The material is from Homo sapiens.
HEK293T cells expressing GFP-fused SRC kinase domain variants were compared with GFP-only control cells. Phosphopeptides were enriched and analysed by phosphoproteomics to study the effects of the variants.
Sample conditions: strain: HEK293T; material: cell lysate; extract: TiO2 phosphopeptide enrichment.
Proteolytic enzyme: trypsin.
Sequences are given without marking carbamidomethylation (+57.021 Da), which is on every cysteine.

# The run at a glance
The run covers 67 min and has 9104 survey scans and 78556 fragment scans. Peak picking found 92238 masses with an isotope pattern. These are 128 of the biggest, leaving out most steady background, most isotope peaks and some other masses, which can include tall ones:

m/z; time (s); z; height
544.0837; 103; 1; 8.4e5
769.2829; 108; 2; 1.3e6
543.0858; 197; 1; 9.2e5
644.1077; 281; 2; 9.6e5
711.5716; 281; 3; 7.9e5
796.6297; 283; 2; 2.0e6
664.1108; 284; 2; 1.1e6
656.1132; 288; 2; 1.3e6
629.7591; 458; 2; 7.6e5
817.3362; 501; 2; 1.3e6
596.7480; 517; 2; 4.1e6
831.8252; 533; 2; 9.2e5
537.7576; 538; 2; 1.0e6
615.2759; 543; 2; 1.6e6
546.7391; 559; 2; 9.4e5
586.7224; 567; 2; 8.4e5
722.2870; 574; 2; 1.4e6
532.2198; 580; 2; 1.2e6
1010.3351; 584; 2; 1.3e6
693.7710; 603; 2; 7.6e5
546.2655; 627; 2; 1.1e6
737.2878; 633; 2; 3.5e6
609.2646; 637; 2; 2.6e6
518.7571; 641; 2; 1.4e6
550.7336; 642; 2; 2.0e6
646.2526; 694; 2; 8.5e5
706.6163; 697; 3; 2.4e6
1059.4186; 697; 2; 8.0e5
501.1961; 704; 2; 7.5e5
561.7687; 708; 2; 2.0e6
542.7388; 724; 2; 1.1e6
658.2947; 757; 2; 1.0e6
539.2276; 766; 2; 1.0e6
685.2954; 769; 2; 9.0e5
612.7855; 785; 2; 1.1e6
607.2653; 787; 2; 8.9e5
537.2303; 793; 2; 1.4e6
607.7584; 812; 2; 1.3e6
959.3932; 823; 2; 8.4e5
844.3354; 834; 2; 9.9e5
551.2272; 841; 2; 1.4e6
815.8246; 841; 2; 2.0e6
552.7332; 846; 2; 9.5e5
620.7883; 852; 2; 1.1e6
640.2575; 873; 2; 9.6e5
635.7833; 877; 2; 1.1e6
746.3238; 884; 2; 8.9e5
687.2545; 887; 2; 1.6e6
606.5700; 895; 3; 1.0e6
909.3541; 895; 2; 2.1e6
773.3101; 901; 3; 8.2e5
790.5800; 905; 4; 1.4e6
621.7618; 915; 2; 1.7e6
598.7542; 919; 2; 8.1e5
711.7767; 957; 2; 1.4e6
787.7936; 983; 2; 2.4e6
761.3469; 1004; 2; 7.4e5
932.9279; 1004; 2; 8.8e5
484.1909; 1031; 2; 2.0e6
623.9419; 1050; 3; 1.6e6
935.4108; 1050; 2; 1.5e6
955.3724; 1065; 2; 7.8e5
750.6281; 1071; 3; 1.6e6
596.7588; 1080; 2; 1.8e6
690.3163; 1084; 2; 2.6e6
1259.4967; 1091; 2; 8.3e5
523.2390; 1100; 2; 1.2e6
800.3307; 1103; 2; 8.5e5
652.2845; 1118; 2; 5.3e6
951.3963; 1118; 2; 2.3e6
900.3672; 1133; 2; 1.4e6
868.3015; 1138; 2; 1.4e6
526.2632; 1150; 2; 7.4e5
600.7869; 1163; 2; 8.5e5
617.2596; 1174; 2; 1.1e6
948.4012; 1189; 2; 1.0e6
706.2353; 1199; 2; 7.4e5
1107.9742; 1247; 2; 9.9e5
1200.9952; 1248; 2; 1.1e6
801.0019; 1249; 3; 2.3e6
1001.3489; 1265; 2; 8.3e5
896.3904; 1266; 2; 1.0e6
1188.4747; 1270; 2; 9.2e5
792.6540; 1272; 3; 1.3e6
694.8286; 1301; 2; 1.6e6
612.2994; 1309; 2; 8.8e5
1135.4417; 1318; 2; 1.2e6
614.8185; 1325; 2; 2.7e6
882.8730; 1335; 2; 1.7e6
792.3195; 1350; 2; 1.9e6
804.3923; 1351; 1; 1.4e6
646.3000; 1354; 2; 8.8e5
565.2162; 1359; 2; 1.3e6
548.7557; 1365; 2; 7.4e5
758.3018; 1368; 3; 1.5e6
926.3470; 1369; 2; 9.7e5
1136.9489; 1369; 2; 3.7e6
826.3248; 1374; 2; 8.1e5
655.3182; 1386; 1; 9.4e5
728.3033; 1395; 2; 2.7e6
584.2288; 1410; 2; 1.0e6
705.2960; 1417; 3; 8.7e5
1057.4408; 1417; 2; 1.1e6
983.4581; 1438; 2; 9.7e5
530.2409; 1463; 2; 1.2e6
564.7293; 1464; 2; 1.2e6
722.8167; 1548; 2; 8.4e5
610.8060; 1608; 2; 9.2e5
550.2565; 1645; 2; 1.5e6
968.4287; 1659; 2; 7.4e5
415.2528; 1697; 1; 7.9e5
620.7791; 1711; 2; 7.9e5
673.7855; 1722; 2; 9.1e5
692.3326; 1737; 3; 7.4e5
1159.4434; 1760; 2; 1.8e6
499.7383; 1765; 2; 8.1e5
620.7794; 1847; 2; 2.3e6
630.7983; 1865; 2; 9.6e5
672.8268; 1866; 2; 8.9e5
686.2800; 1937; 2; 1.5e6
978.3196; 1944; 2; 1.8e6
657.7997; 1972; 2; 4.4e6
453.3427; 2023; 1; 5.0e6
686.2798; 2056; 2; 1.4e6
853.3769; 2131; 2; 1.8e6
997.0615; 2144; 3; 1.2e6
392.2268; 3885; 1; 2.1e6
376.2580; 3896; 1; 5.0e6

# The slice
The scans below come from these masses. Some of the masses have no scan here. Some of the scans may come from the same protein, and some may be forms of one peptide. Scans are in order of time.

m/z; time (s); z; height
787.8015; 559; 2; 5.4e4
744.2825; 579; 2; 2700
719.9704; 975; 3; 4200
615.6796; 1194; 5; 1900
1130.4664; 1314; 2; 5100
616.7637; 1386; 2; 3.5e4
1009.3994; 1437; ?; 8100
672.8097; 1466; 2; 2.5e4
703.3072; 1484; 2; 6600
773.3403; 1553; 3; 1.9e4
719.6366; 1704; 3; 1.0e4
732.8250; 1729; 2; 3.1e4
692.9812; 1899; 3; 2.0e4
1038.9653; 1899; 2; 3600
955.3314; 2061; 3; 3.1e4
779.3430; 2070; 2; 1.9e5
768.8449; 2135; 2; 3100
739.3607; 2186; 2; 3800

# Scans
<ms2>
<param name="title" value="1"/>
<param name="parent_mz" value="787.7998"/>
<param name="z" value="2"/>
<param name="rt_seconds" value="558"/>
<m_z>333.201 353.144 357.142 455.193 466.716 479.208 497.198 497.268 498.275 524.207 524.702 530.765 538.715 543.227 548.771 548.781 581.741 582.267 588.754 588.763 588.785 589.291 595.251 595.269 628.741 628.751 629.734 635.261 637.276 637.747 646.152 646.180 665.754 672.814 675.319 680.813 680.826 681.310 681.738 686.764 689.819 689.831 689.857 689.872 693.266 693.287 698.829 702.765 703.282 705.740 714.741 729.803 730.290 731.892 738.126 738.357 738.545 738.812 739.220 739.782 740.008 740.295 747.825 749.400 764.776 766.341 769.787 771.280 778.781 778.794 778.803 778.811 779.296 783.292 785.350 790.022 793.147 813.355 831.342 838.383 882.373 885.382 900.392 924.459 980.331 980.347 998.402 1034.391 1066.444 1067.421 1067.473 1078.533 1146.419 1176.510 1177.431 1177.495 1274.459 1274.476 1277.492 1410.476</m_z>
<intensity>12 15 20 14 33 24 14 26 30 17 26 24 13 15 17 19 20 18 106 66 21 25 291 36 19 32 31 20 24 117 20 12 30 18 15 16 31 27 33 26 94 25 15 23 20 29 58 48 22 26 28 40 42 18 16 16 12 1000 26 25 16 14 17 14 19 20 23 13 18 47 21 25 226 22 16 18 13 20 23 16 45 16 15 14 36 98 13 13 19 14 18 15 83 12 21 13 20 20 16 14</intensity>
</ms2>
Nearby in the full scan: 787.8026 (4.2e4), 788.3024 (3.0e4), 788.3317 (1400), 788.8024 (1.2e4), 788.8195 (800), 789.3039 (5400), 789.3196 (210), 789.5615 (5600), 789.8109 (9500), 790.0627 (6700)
Matched peaks: 595.251: y5+ | 1177.431: y10+ | 1274.476: y11+ +P | 637.747: y11++ | 455.193: b5+ | 813.355: b8+ +SDR | 980.347: b9+ +S[Phospho] | 714.741: b13++ | 497.268: y5-H3PO4+ | 1176.510: y11-H3PO4+ | 588.754: y11-H3PO4++ | 628.741: y11-H2O++ | 693.266: y12-H2O++ | 524.207: b6-H2O+ | 882.373: b9-H3PO4+ | 1146.419: b11-H3PO4+ | 1410.476: b13-H2O+ | 665.754: b13-H3PO4++ | 705.740: b13-H2O++ | 738.812: p-H3PO4++ | 778.794: p-H2O++ | 779.296: p-NH3++ | 357.142: internal PGSD
Proposed peptides:
1. GNEPGSDRS[Phospho]PS[Phospho]PSK, 40%
2. GNEPGS[Phospho]DRSPS[Phospho]PSK, 40%
3. GNEPGSDRS[Phospho]PSPS[Phospho]K, 10%
4. GNEPGS[Phospho]DRSPSPS[Phospho]K, 5%
From: Regulation of nuclear pre-mRNA domain-containing protein 2 (RPRD2, Q5VT52)

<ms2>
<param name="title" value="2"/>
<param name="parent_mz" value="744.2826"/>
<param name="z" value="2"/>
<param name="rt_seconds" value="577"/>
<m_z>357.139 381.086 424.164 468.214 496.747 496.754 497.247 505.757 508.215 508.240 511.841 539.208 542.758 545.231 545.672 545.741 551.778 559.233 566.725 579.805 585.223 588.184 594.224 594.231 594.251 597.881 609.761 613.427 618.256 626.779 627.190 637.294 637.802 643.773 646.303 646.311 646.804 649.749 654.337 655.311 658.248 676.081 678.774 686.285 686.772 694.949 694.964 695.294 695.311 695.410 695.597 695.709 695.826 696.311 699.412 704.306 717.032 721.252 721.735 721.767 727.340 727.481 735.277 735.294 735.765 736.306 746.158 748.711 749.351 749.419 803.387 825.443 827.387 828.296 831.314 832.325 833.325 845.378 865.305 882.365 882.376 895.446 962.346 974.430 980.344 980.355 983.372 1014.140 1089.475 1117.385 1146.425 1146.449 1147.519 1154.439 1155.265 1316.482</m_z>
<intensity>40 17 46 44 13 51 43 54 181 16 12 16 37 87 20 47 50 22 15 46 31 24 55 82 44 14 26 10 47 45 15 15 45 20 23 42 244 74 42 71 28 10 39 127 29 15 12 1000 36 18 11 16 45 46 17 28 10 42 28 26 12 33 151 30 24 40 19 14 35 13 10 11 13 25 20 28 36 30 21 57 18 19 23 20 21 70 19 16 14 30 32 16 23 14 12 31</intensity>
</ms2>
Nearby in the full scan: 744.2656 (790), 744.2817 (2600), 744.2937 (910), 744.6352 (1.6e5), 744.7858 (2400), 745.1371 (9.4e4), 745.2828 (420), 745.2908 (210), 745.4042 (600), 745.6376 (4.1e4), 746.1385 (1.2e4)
Matched peaks: 508.215: y4+ | 831.314: y6+ +RS[Phospho] | 594.231: y10++ | 1316.482: y11+ +E | 980.344: b9+ | 539.208: b10++ +P | 1089.475: y10-H3PO4+ | 545.231: y10-H3PO4++ | 585.223: y10-H2O++ | 609.761: y11-H3PO4++ | 649.749: y11-H2O++ | 882.365: b9-H3PO4+ | 962.346: b9-H2O+ | 1146.425: b11-H3PO4+ | 695.294: p-H3PO4++ | 735.277: p-H2O++ | 735.765: p-NH3++ | 357.139: internal PGSD
Proposed peptides:
1. GNEPGSDRS[Phospho]PS[Phospho]PK, 95%
From: a variant or close relative of Regulation of nuclear pre-mRNA domain-containing protein 2 (RPRD2, Q5VT52)

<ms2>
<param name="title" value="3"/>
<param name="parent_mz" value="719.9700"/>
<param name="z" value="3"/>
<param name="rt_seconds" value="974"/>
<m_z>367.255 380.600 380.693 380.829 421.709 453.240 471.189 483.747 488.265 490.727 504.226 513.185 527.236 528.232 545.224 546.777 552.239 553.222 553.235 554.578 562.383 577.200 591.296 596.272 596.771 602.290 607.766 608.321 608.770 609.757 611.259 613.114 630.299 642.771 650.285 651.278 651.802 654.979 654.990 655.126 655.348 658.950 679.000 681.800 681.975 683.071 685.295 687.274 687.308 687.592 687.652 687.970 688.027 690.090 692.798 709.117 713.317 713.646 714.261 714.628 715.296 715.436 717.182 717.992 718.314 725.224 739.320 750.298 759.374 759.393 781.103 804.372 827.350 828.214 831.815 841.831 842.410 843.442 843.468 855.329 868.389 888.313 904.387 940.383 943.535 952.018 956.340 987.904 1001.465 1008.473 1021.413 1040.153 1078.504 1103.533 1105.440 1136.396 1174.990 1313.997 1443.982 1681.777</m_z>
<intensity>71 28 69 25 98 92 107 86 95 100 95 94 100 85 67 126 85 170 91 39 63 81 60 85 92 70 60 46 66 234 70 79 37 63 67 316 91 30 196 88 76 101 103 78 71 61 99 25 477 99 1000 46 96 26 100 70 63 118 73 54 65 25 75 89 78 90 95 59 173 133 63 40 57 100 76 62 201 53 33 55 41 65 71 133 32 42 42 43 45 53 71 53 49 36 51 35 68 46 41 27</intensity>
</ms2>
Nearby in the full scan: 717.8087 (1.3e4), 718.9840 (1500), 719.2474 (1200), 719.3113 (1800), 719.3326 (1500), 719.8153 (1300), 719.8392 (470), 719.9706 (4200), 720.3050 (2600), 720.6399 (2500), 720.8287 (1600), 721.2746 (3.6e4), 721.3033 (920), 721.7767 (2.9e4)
Matched peaks: 591.296: y5+ | 759.374: y7+ +PA | 940.383: y8+ +T[Phospho] | 527.236: y9++ +L | 1105.440: b10+ | 553.222: b10++ | 609.757: b11++ +L | 842.410: y8-H3PO4+ | 421.709: y8-H3PO4++ | 611.259: y11-H2O++ | 504.226: b10-H3PO4++ | 651.278: b12-H3PO4++ | 687.308: p-H3PO4+++
Proposed peptides:
1. S[Phospho]PPREGSQGELT[Phospho]PANSQSR, 50%
2. SPPREGS[Phospho]QGELT[Phospho]PANSQSR, 10%
From: COP9 signalosome complex subunit 1 (GPS1, Q13098), if the peptide is right

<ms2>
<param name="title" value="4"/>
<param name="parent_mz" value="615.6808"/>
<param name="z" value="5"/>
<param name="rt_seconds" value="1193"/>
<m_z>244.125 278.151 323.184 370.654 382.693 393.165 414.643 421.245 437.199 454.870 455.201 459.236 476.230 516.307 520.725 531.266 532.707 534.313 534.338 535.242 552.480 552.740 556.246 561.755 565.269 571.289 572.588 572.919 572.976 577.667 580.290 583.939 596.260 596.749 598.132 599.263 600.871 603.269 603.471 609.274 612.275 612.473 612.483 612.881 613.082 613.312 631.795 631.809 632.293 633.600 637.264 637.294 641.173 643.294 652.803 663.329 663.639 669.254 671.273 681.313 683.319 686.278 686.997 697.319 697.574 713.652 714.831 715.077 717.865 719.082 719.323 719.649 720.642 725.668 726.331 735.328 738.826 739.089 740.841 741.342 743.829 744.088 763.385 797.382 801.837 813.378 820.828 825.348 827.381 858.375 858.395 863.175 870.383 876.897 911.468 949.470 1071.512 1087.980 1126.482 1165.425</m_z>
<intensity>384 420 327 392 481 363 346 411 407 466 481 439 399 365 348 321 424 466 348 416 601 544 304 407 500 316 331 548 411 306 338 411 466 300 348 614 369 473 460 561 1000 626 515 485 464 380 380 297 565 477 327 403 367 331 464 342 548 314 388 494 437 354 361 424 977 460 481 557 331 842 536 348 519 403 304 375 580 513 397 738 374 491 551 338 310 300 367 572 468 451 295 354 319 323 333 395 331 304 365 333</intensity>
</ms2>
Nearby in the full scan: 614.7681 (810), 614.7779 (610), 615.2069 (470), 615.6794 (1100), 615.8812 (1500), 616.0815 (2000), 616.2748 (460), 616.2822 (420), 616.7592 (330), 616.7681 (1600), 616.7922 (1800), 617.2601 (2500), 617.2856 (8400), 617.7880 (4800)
Matched peaks: 534.313: y4+ | 763.385: y6+ +ND | 596.260: y9++ +Y[Phospho]GQ | 681.313: y11++ +AV | 858.375: y14++ +PQE | 572.588: y14+++ | 686.997: y18+++ | 516.307: y4-H2O+ | 637.264: y10-NH3++ | 671.273: b6-NH3+ | 393.165: b8-NH3++ | 535.242: b11-H2O++ | 612.275: p-NH3^5 | 572.919: y14+++ iso1 | 612.473: p-NH3^5 iso1
Proposed peptides:
1. NSSYVHGGVDASGKPQEAVY[Phospho]GQNDIHHK, 55%
From: Ras GTPase-activating protein-binding protein 2 (G3BP2, Q9UN86), if the peptide is right

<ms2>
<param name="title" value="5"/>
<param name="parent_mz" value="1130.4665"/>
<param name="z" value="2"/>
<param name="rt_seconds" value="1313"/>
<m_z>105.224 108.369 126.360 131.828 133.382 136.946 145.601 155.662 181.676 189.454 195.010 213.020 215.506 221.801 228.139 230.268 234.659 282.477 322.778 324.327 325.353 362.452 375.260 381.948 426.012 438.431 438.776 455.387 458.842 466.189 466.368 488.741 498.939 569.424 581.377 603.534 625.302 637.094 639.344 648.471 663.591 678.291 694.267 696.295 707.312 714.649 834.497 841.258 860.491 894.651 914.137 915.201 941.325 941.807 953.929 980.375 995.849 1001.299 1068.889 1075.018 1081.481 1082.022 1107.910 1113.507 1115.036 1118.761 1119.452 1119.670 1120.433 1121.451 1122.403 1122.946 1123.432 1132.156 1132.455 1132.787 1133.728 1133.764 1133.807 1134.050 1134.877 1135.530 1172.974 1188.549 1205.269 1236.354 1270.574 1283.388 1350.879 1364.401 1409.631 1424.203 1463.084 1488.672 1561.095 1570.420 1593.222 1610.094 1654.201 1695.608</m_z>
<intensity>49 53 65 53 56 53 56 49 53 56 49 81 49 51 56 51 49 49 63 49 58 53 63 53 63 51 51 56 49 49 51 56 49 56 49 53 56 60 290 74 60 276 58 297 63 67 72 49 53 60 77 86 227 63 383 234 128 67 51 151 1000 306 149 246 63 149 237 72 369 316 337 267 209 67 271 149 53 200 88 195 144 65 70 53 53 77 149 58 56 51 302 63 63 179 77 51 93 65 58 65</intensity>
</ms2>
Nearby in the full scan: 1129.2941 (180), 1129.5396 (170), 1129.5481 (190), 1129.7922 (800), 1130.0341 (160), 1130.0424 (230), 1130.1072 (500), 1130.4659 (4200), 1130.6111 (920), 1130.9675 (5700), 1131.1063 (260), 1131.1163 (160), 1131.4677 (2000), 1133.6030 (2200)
Matched peaks: 639.344: y7+ | 1113.507: y11+ | 696.295: b9+ | 1409.631: y15-H3PO4+ | 953.929: y22-H3PO4++ | 678.291: b9-H2O+ | 1081.481: p-H3PO4++ | 1121.451: p-H2O++
Proposed peptides:
1. [Acetyl]-AAADGGGPGGAS[Phospho]VGTEEDGGGVGHR, 50%
2. [Acetyl]-AAADGGGPGGASVGT[Phospho]EEDGGGVGHR, 10%
From: Structural maintenance of chromosomes flexible hinge domain-containing protein 1 (SMCHD1, A6NHR9), if the peptide is right

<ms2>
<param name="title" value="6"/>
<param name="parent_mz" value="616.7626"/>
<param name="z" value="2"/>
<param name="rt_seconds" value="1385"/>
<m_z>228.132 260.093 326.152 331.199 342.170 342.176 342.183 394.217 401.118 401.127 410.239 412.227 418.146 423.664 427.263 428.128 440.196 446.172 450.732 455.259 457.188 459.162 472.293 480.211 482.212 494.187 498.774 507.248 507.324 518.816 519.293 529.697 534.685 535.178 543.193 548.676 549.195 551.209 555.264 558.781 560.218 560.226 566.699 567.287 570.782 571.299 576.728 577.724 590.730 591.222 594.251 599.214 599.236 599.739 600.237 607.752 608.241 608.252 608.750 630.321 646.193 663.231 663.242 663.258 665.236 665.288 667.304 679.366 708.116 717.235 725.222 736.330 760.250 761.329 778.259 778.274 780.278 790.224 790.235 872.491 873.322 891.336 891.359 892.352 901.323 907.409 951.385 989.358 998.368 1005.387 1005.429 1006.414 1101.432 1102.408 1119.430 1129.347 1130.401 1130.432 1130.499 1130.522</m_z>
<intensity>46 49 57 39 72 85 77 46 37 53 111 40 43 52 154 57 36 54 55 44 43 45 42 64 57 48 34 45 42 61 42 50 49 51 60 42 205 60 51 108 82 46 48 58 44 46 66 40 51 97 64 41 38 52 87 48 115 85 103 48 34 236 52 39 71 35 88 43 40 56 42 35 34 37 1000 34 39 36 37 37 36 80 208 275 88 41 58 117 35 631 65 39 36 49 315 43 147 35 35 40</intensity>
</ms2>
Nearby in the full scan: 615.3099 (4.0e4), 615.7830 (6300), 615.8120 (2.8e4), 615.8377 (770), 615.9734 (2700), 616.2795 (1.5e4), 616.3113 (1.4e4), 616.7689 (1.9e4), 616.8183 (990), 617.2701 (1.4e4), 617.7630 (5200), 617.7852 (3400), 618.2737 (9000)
Matched peaks: 418.146: y2+ +Y[Phospho]R | 549.195: y3+ +M | 663.231: y4+ +N | 778.259: y5+ +D | 891.336: y6+ +I | 446.172: y6++ | 1005.387: y7+ +N | 1119.430: y8+ +N | 560.218: y8++ | 228.132: b2+ +IN | 342.176: b3+ +N | 455.259: b4+ +I | 401.118: y2-NH3+ | 646.193: y4-NH3+ | 760.250: y5-H2O+ | 873.322: y6-H2O+ | 494.187: y7-H2O++ | 1101.432: y8-H2O+ | 1102.408: y8-NH3+ | 551.209: y8-H2O++ | 667.304: b6-NH3+ | 427.263: a4+ | 607.752: p-H2O++ | 608.252: p-NH3++ | 608.750: p-NH3++ iso1
Proposed peptides:
1. INNIDNMY[Phospho]R, 99%
From: tRNA (guanine(37)-N(1))-methyltransferase (TRMT5, Q32P41)

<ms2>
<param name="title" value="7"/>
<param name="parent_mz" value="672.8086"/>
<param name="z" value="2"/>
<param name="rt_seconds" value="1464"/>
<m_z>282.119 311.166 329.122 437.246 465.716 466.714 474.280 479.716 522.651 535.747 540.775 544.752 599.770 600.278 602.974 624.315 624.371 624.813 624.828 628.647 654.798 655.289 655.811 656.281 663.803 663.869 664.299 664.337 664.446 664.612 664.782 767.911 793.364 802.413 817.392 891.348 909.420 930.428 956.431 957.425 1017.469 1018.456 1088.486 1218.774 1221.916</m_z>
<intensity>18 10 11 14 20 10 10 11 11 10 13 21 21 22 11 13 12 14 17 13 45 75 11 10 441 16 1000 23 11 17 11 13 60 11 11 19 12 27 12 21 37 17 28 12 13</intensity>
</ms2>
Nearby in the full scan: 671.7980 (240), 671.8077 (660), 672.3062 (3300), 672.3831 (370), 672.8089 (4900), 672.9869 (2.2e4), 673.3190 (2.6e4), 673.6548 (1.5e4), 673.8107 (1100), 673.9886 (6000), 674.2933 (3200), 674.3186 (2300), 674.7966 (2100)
Matched peaks: 437.246: y3+ +YVR | 793.364: y5+ +Y[Phospho]L | 930.428: y6+ +H | 465.716: y6++ | 1017.469: y7+ +S | 1088.486: y8+ +A | 544.752: y8++ | 535.747: y8-H2O++ | 599.770: y9-H2O++ | 891.348: b7-NH3+ | 663.803: p-H2O++ | 664.299: p-NH3++
Proposed peptides:
1. QQASHY[Phospho]LYVR, 98%
From: Ribosomal RNA-processing protein 7 homolog A (RRP7A, Q9Y3A4)

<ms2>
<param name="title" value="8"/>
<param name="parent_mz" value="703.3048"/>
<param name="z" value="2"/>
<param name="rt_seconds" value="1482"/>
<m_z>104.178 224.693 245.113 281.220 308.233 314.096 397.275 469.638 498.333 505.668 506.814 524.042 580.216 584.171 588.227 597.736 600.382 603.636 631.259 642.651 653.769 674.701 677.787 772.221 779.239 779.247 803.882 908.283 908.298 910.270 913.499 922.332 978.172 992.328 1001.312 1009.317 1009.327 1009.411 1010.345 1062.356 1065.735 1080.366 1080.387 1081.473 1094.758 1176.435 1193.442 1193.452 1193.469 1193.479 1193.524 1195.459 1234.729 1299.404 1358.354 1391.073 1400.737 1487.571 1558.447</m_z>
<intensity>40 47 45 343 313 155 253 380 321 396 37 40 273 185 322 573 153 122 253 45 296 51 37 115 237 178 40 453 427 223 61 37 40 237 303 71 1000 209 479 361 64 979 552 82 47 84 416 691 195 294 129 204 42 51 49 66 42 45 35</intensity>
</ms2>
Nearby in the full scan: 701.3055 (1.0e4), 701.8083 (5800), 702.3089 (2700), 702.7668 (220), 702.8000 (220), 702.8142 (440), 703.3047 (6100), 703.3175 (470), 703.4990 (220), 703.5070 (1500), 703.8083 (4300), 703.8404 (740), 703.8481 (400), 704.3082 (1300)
Matched peaks: 779.247: y5+ | 908.283: y6+ +E | 1009.327: y7+ +T | 1080.366: y8+ +A | 1193.452: y9+ +L | 653.769: y10++ +I | 397.275: b4+ | 498.333: b5+ +T | 1062.356: y8-H2O+ | 1176.435: y9-NH3+ | 588.227: y9-H2O++ | 308.233: b3-H2O+
Proposed peptides:
1. VILATENDY[Phospho]CK, 99%
From: Zinc finger matrin-type protein 3 (ZMAT3, Q9HA38)

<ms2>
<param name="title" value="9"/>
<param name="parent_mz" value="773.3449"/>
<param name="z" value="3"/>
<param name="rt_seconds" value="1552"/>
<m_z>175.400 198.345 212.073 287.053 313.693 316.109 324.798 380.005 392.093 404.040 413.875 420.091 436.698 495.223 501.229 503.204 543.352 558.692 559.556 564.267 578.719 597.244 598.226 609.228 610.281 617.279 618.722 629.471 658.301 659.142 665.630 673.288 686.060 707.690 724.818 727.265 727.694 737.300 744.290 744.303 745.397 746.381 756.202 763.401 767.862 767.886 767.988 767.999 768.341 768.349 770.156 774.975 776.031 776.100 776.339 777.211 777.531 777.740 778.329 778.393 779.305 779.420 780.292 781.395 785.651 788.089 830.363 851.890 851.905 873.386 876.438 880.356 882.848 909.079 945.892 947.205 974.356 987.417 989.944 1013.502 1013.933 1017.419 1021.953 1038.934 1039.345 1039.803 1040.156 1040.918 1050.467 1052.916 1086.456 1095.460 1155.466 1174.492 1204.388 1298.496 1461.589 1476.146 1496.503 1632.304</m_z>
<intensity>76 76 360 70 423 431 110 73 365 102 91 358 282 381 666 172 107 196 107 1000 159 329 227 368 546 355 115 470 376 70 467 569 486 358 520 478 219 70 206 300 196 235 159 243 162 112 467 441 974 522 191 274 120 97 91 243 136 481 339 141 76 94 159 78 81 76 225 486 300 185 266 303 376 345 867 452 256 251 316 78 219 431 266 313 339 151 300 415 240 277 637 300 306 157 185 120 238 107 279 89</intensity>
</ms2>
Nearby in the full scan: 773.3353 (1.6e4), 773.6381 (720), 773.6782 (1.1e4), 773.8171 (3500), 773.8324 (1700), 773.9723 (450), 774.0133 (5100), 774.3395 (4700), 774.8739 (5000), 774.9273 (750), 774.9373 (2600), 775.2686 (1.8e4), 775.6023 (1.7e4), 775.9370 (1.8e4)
Matched peaks: 744.290: y5+ | 436.698: y6++ +K | 987.417: y7+ +D | 673.288: y11++ | 880.356: y14++ +WNN | 945.892: y15++ +M | 1038.934: y17++ +GE | 1095.460: y18++ +L | 851.890: b15++ | 1021.953: b17++ +PY[Phospho] | 1086.456: b18++ +E | 598.226: y4-H2O+ | 727.265: y5-NH3+ | 1155.466: y9-H2O+ | 778.329: y13-H2O++ | 564.267: b10-H2O++ | 597.244: internal KQPY[Phospho]
Proposed peptides:
1. KLGEMWNNTAADDKQPY[Phospho]EK, 99%
From: High mobility group protein B1 (HMGB1, P09429)

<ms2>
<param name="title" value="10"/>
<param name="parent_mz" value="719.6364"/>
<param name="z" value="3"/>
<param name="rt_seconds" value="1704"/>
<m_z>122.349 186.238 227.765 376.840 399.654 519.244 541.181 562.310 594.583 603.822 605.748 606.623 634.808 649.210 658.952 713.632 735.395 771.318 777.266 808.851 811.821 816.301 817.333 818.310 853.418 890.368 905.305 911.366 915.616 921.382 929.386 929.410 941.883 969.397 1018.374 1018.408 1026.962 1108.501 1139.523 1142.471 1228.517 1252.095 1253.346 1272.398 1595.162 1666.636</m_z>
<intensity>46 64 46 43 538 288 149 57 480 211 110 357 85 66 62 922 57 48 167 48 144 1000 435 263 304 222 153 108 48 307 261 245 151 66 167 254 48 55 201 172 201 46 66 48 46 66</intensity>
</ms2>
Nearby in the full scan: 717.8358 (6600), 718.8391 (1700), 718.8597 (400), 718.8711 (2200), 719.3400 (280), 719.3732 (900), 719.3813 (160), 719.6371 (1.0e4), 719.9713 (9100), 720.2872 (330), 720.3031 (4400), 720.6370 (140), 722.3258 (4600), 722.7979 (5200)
Matched peaks: 816.301: y6+ | 929.386: y7+ +L | 1139.523: y9+ +PI | 921.382: y14++ | 1018.374: b8+ | 1228.517: b10+ +PI | 399.654: y6-H2O++ | 811.821: y12-NH3++ | 713.632: p-H2O+++
Proposed peptides:
1. LSDTTEY[Phospho]QPILSSY[Phospho]SHR, 80%
From: Regulation of nuclear pre-mRNA domain-containing protein 2 (RPRD2, Q5VT52), if the peptide is right

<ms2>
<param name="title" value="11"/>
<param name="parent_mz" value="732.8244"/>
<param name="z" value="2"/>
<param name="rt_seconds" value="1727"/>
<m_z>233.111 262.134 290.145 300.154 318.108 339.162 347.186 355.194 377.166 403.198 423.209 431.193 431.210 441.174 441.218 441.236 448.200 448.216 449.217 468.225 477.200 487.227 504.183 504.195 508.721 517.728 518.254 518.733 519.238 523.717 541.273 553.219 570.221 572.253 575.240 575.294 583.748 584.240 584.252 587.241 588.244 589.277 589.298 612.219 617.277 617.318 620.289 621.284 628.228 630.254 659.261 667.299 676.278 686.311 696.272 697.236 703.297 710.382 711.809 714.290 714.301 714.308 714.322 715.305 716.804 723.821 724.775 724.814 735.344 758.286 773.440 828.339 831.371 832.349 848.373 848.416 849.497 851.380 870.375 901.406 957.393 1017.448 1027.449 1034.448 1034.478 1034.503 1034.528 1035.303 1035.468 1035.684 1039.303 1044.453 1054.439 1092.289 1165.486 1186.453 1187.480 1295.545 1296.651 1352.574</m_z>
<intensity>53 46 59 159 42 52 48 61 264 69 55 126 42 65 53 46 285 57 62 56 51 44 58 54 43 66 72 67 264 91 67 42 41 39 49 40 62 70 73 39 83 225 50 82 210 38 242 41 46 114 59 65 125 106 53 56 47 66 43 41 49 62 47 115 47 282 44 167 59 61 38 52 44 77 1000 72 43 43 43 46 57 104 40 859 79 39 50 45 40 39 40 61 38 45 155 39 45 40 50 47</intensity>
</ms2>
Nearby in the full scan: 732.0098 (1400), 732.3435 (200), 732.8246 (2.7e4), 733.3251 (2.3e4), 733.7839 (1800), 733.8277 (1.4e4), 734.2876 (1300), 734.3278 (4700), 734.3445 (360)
Matched peaks: 377.166: y3+ +DDK | 448.200: y4+ +A | 519.238: y5+ +A | 620.289: y6+ +T | 848.373: y8+ +NN | 1034.448: y9+ +W | 517.728: y9++ | 1165.486: y10+ +M | 676.278: y12++ +GE | 300.154: b3+ +LGE | 431.193: b4+ +M | 617.277: b5+ +W | 1017.448: b9+ | 508.721: y9-H2O++ | 714.290: b6-NH3+ | 828.339: b7-NH3+ | 403.198: a4+ | 589.277: a5+ | 723.821: p-H2O++ | 318.108: internal GEM
Proposed peptides:
1. LGEMWNNTAADDK, 99%
From: High mobility group protein B1 (HMGB1, P09429) (or a close relative)

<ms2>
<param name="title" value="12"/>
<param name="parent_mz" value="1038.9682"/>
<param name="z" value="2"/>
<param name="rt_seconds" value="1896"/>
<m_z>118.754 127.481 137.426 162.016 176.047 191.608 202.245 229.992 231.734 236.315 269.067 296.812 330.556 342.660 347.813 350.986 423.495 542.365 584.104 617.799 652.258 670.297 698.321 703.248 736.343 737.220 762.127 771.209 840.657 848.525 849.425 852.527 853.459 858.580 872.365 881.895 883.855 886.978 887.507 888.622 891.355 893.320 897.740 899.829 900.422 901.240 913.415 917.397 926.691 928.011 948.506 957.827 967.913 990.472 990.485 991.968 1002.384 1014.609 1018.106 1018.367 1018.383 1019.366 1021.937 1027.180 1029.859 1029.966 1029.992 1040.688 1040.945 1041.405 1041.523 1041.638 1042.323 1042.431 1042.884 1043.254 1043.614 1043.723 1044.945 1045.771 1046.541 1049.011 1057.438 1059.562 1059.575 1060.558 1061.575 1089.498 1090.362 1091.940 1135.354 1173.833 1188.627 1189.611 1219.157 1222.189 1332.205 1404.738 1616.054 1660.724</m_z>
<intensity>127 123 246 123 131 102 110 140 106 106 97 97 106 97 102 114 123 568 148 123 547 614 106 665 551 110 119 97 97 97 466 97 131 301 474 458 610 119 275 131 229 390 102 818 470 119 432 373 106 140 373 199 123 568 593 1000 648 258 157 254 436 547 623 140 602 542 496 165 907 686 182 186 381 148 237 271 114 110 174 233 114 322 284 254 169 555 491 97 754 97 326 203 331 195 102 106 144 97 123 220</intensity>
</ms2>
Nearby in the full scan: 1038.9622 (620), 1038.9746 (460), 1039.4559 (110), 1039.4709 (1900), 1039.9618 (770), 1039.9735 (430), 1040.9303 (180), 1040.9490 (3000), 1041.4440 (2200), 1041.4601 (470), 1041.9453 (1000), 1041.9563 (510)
Matched peaks: 736.343: y6+ | 849.425: y7+ +L | 1059.562: y9+ +PI | 1660.724: y13+ | 1018.383: b8+ | 1029.966: p-H2O++
Proposed peptides:
1. LSDTTEY[Phospho]QPILSSYSHR, 90%
From: Regulation of nuclear pre-mRNA domain-containing protein 2 (RPRD2, Q5VT52)

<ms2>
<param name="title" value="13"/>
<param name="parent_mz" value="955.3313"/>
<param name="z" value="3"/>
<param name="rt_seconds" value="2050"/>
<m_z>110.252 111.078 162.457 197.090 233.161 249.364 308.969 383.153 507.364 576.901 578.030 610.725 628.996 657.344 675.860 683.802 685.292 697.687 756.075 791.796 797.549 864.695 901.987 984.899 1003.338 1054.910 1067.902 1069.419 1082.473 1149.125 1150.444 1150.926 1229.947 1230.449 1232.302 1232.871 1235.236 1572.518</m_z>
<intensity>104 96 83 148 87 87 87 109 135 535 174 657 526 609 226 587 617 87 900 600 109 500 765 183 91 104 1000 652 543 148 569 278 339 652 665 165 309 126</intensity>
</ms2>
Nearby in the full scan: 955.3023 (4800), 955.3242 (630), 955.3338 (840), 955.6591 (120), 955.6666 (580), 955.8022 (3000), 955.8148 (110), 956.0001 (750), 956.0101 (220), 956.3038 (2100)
Matched peaks: none made
Proposed peptides: no confident match

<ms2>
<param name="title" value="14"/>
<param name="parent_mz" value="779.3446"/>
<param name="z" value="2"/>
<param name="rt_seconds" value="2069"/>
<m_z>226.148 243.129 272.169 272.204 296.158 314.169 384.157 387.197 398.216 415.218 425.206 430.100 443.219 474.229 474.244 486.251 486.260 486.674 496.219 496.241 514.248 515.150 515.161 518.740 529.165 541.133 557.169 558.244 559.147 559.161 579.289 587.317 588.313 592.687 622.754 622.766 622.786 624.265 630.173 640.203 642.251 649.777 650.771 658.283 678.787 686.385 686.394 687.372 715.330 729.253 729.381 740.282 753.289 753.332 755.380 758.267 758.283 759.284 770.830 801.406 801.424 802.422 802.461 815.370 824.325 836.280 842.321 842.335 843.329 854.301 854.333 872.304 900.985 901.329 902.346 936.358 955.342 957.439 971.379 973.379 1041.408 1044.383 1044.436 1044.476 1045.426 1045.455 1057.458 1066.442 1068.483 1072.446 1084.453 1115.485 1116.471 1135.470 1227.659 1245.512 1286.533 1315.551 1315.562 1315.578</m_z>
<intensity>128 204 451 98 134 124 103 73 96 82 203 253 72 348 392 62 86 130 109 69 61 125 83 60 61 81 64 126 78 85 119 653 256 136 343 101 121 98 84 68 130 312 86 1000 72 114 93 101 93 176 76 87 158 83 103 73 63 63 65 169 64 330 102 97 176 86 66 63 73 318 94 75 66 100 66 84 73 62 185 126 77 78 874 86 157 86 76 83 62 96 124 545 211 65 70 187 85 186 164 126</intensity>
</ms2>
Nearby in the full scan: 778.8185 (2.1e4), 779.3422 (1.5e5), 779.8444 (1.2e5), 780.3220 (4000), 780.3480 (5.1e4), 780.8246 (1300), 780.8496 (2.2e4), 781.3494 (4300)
Matched peaks: 272.169: y2+ +PR | 387.197: y3+ +D | 474.229: y4+ +S | 587.317: y5+ +L | 686.385: y6+ +V | 801.406: y7+ +D | 1044.436: y8+ +Y[Phospho] | 1115.485: y9+ +A | 558.244: y9++ | 622.766: y10++ +E | 1315.562: y11+ +A | 658.283: y11++ | 314.169: b3+ +EIA | 443.219: b4+ +E | 514.248: b5+ +A | 872.304: b7+ +Y[Phospho]D | 971.379: b8+ +V | 1084.453: b9+ +L | 1286.533: b11+ +SD | 649.777: y11-NH3++ | 296.158: b3-H2O+ | 425.206: b4-H2O+ | 496.241: b5-H2O+ | 854.301: b7-H2O+ | 1066.442: b9-H2O+ | 415.218: a4+ | 486.260: a5+ | 770.830: p-NH3++ | 430.100: internal AY[Phospho]D | 559.147: internal EAY[Phospho]D
Proposed peptides:
1. EIAEAY[Phospho]DVLSDPR, 99%
From: DnaJ homolog subfamily B member 1 (DNAJB1, P25685)

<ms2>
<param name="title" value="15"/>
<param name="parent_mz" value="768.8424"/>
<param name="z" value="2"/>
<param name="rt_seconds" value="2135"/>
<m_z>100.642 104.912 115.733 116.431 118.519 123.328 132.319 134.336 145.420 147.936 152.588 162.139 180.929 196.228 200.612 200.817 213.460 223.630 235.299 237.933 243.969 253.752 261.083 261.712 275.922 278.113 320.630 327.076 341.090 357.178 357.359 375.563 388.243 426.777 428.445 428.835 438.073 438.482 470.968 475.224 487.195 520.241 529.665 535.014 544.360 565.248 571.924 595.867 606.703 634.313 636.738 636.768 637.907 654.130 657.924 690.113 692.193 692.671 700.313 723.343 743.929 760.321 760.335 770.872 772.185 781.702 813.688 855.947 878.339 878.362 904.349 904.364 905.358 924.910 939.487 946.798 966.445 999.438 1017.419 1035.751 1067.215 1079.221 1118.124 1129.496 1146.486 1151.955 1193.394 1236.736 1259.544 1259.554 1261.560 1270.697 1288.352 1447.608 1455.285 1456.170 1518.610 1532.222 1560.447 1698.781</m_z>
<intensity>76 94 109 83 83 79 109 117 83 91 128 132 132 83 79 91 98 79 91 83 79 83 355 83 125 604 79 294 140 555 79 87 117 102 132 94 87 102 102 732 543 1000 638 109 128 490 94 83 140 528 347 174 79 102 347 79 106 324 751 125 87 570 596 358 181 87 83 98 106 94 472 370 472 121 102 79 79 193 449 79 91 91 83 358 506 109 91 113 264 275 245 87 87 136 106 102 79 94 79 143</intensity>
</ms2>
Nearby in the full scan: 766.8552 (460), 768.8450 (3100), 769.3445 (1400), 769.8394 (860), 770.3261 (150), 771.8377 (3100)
Matched peaks: 904.364: y6+ | 1146.486: y8+ +EL | 1259.554: y9+ +L | 278.113: b2+ +YN | 520.241: b4+ +LE | 999.438: y7-H2O+ | 261.083: b2-NH3+ | 760.335: p-NH3++
Proposed peptides:
1. YNLELTY[Phospho]EHFK, 90%
From: tRNA (guanine(37)-N(1))-methyltransferase (TRMT5, Q32P41)

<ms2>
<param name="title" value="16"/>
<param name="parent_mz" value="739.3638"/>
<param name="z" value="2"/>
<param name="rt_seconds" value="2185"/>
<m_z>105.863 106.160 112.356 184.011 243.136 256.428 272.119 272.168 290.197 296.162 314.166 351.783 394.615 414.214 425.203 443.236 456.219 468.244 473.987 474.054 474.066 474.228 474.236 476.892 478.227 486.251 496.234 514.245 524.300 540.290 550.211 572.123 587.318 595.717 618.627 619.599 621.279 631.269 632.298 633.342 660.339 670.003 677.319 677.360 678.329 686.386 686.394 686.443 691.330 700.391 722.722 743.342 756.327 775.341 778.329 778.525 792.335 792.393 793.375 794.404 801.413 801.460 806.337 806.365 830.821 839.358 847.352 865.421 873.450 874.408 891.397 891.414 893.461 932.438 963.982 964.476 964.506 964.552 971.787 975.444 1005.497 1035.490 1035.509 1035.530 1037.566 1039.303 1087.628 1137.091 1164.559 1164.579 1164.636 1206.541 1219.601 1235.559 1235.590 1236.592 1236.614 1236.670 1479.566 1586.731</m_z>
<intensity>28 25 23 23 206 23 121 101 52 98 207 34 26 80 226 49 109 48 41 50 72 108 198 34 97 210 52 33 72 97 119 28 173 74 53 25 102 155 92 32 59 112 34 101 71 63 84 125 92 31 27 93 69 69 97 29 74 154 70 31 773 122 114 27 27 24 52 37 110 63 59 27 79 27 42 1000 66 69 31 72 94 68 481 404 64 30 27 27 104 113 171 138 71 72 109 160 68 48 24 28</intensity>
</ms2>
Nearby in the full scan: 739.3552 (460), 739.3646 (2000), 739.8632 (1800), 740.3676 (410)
Compared with scan 14, the neutral mass is about 79.96 Da lighter. The peaks in common include that scan's b3+, b5+, y2+, y4+, y5+, y6+ and y7+. Moved by the same mass: that scan's b7+ to 792.335, b8+ to 891.414, y8+ to 964.476, y9+ to 1035.509, y11+ to 1235.590.
Matched peaks: 272.168: y2+ +PR | 474.228: y4+ +SD | 587.318: y5+ +L | 686.386: y6+ +V | 801.413: y7+ +D | 964.476: y8+ +Y | 1035.509: y9+ +A | 1164.559: y10+ +E | 1235.590: y11+ +A | 243.136: b2+ +EI | 314.166: b3+ +A | 514.245: b5+ +EA | 677.319: b6+ +Y | 792.335: b7+ +D | 891.414: b8+ +V | 1206.541: b11+ +LSD | 456.219: y4-H2O+ | 296.162: b3-H2O+ | 425.203: b4-H2O+ | 496.234: b5-H2O+ | 1236.592: y11+ iso1
Proposed peptides:
1. EIAEAYDVLSDPR, 99%
From: DnaJ homolog subfamily B member 1 (DNAJB1, P25685)

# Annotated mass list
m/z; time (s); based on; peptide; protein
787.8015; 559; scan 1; GNEPGSDRS[Phospho]PS[Phospho]PSK (site uncertain); RPRD2
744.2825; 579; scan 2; GNEPGSDRS[Phospho]PS[Phospho]PK; a variant or close relative of RPRD2
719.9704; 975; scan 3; S[Phospho]PPREGSQGELT[Phospho]PANSQSR (uncertain); GPS1, if the peptide is right
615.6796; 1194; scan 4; NSSYVHGGVDASGKPQEAVY[Phospho]GQNDIHHK (uncertain); G3BP2, if the peptide is right
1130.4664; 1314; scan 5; [Acetyl]-AAADGGGPGGAS[Phospho]VGTEEDGGGVGHR (uncertain); SMCHD1, if the peptide is right
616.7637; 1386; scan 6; INNIDNMY[Phospho]R; TRMT5
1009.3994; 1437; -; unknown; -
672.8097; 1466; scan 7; QQASHY[Phospho]LYVR; RRP7A
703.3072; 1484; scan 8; VILATENDY[Phospho]CK; ZMAT3
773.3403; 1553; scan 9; KLGEMWNNTAADDKQPY[Phospho]EK; HMGB1
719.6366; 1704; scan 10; LSDTTEY[Phospho]QPILSSY[Phospho]SHR (uncertain); RPRD2, if the peptide is right
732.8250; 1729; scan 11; LGEMWNNTAADDK; HMGB1 (or a close relative)
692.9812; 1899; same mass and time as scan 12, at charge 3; LSDTTEY[Phospho]QPILSSYSHR; RPRD2
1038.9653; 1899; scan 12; LSDTTEY[Phospho]QPILSSYSHR; RPRD2
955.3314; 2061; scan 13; unknown; -
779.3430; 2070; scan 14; EIAEAY[Phospho]DVLSDPR; DNAJB1
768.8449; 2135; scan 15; YNLELTY[Phospho]EHFK; TRMT5
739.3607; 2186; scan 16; EIAEAYDVLSDPR; DNAJB1

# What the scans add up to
- Scans 1, 2 and 12: 3 peptides of Regulation of nuclear pre-mRNA domain-containing protein 2 (RPRD2, Q5VT52) or of its close relatives. Scan 10 may belong here too.
- Scans 6 and 15: 2 peptides of tRNA (guanine(37)-N(1))-methyltransferase (TRMT5, Q32P41). These scans cover residues 171-181 and 240-248 of its 509 residues.
- Scans 9 and 11: 2 peptides of High mobility group protein B1 (HMGB1, P09429). These scans cover residues 128-146 of its 215 residues. 1 of the peptides could also come from a close relative.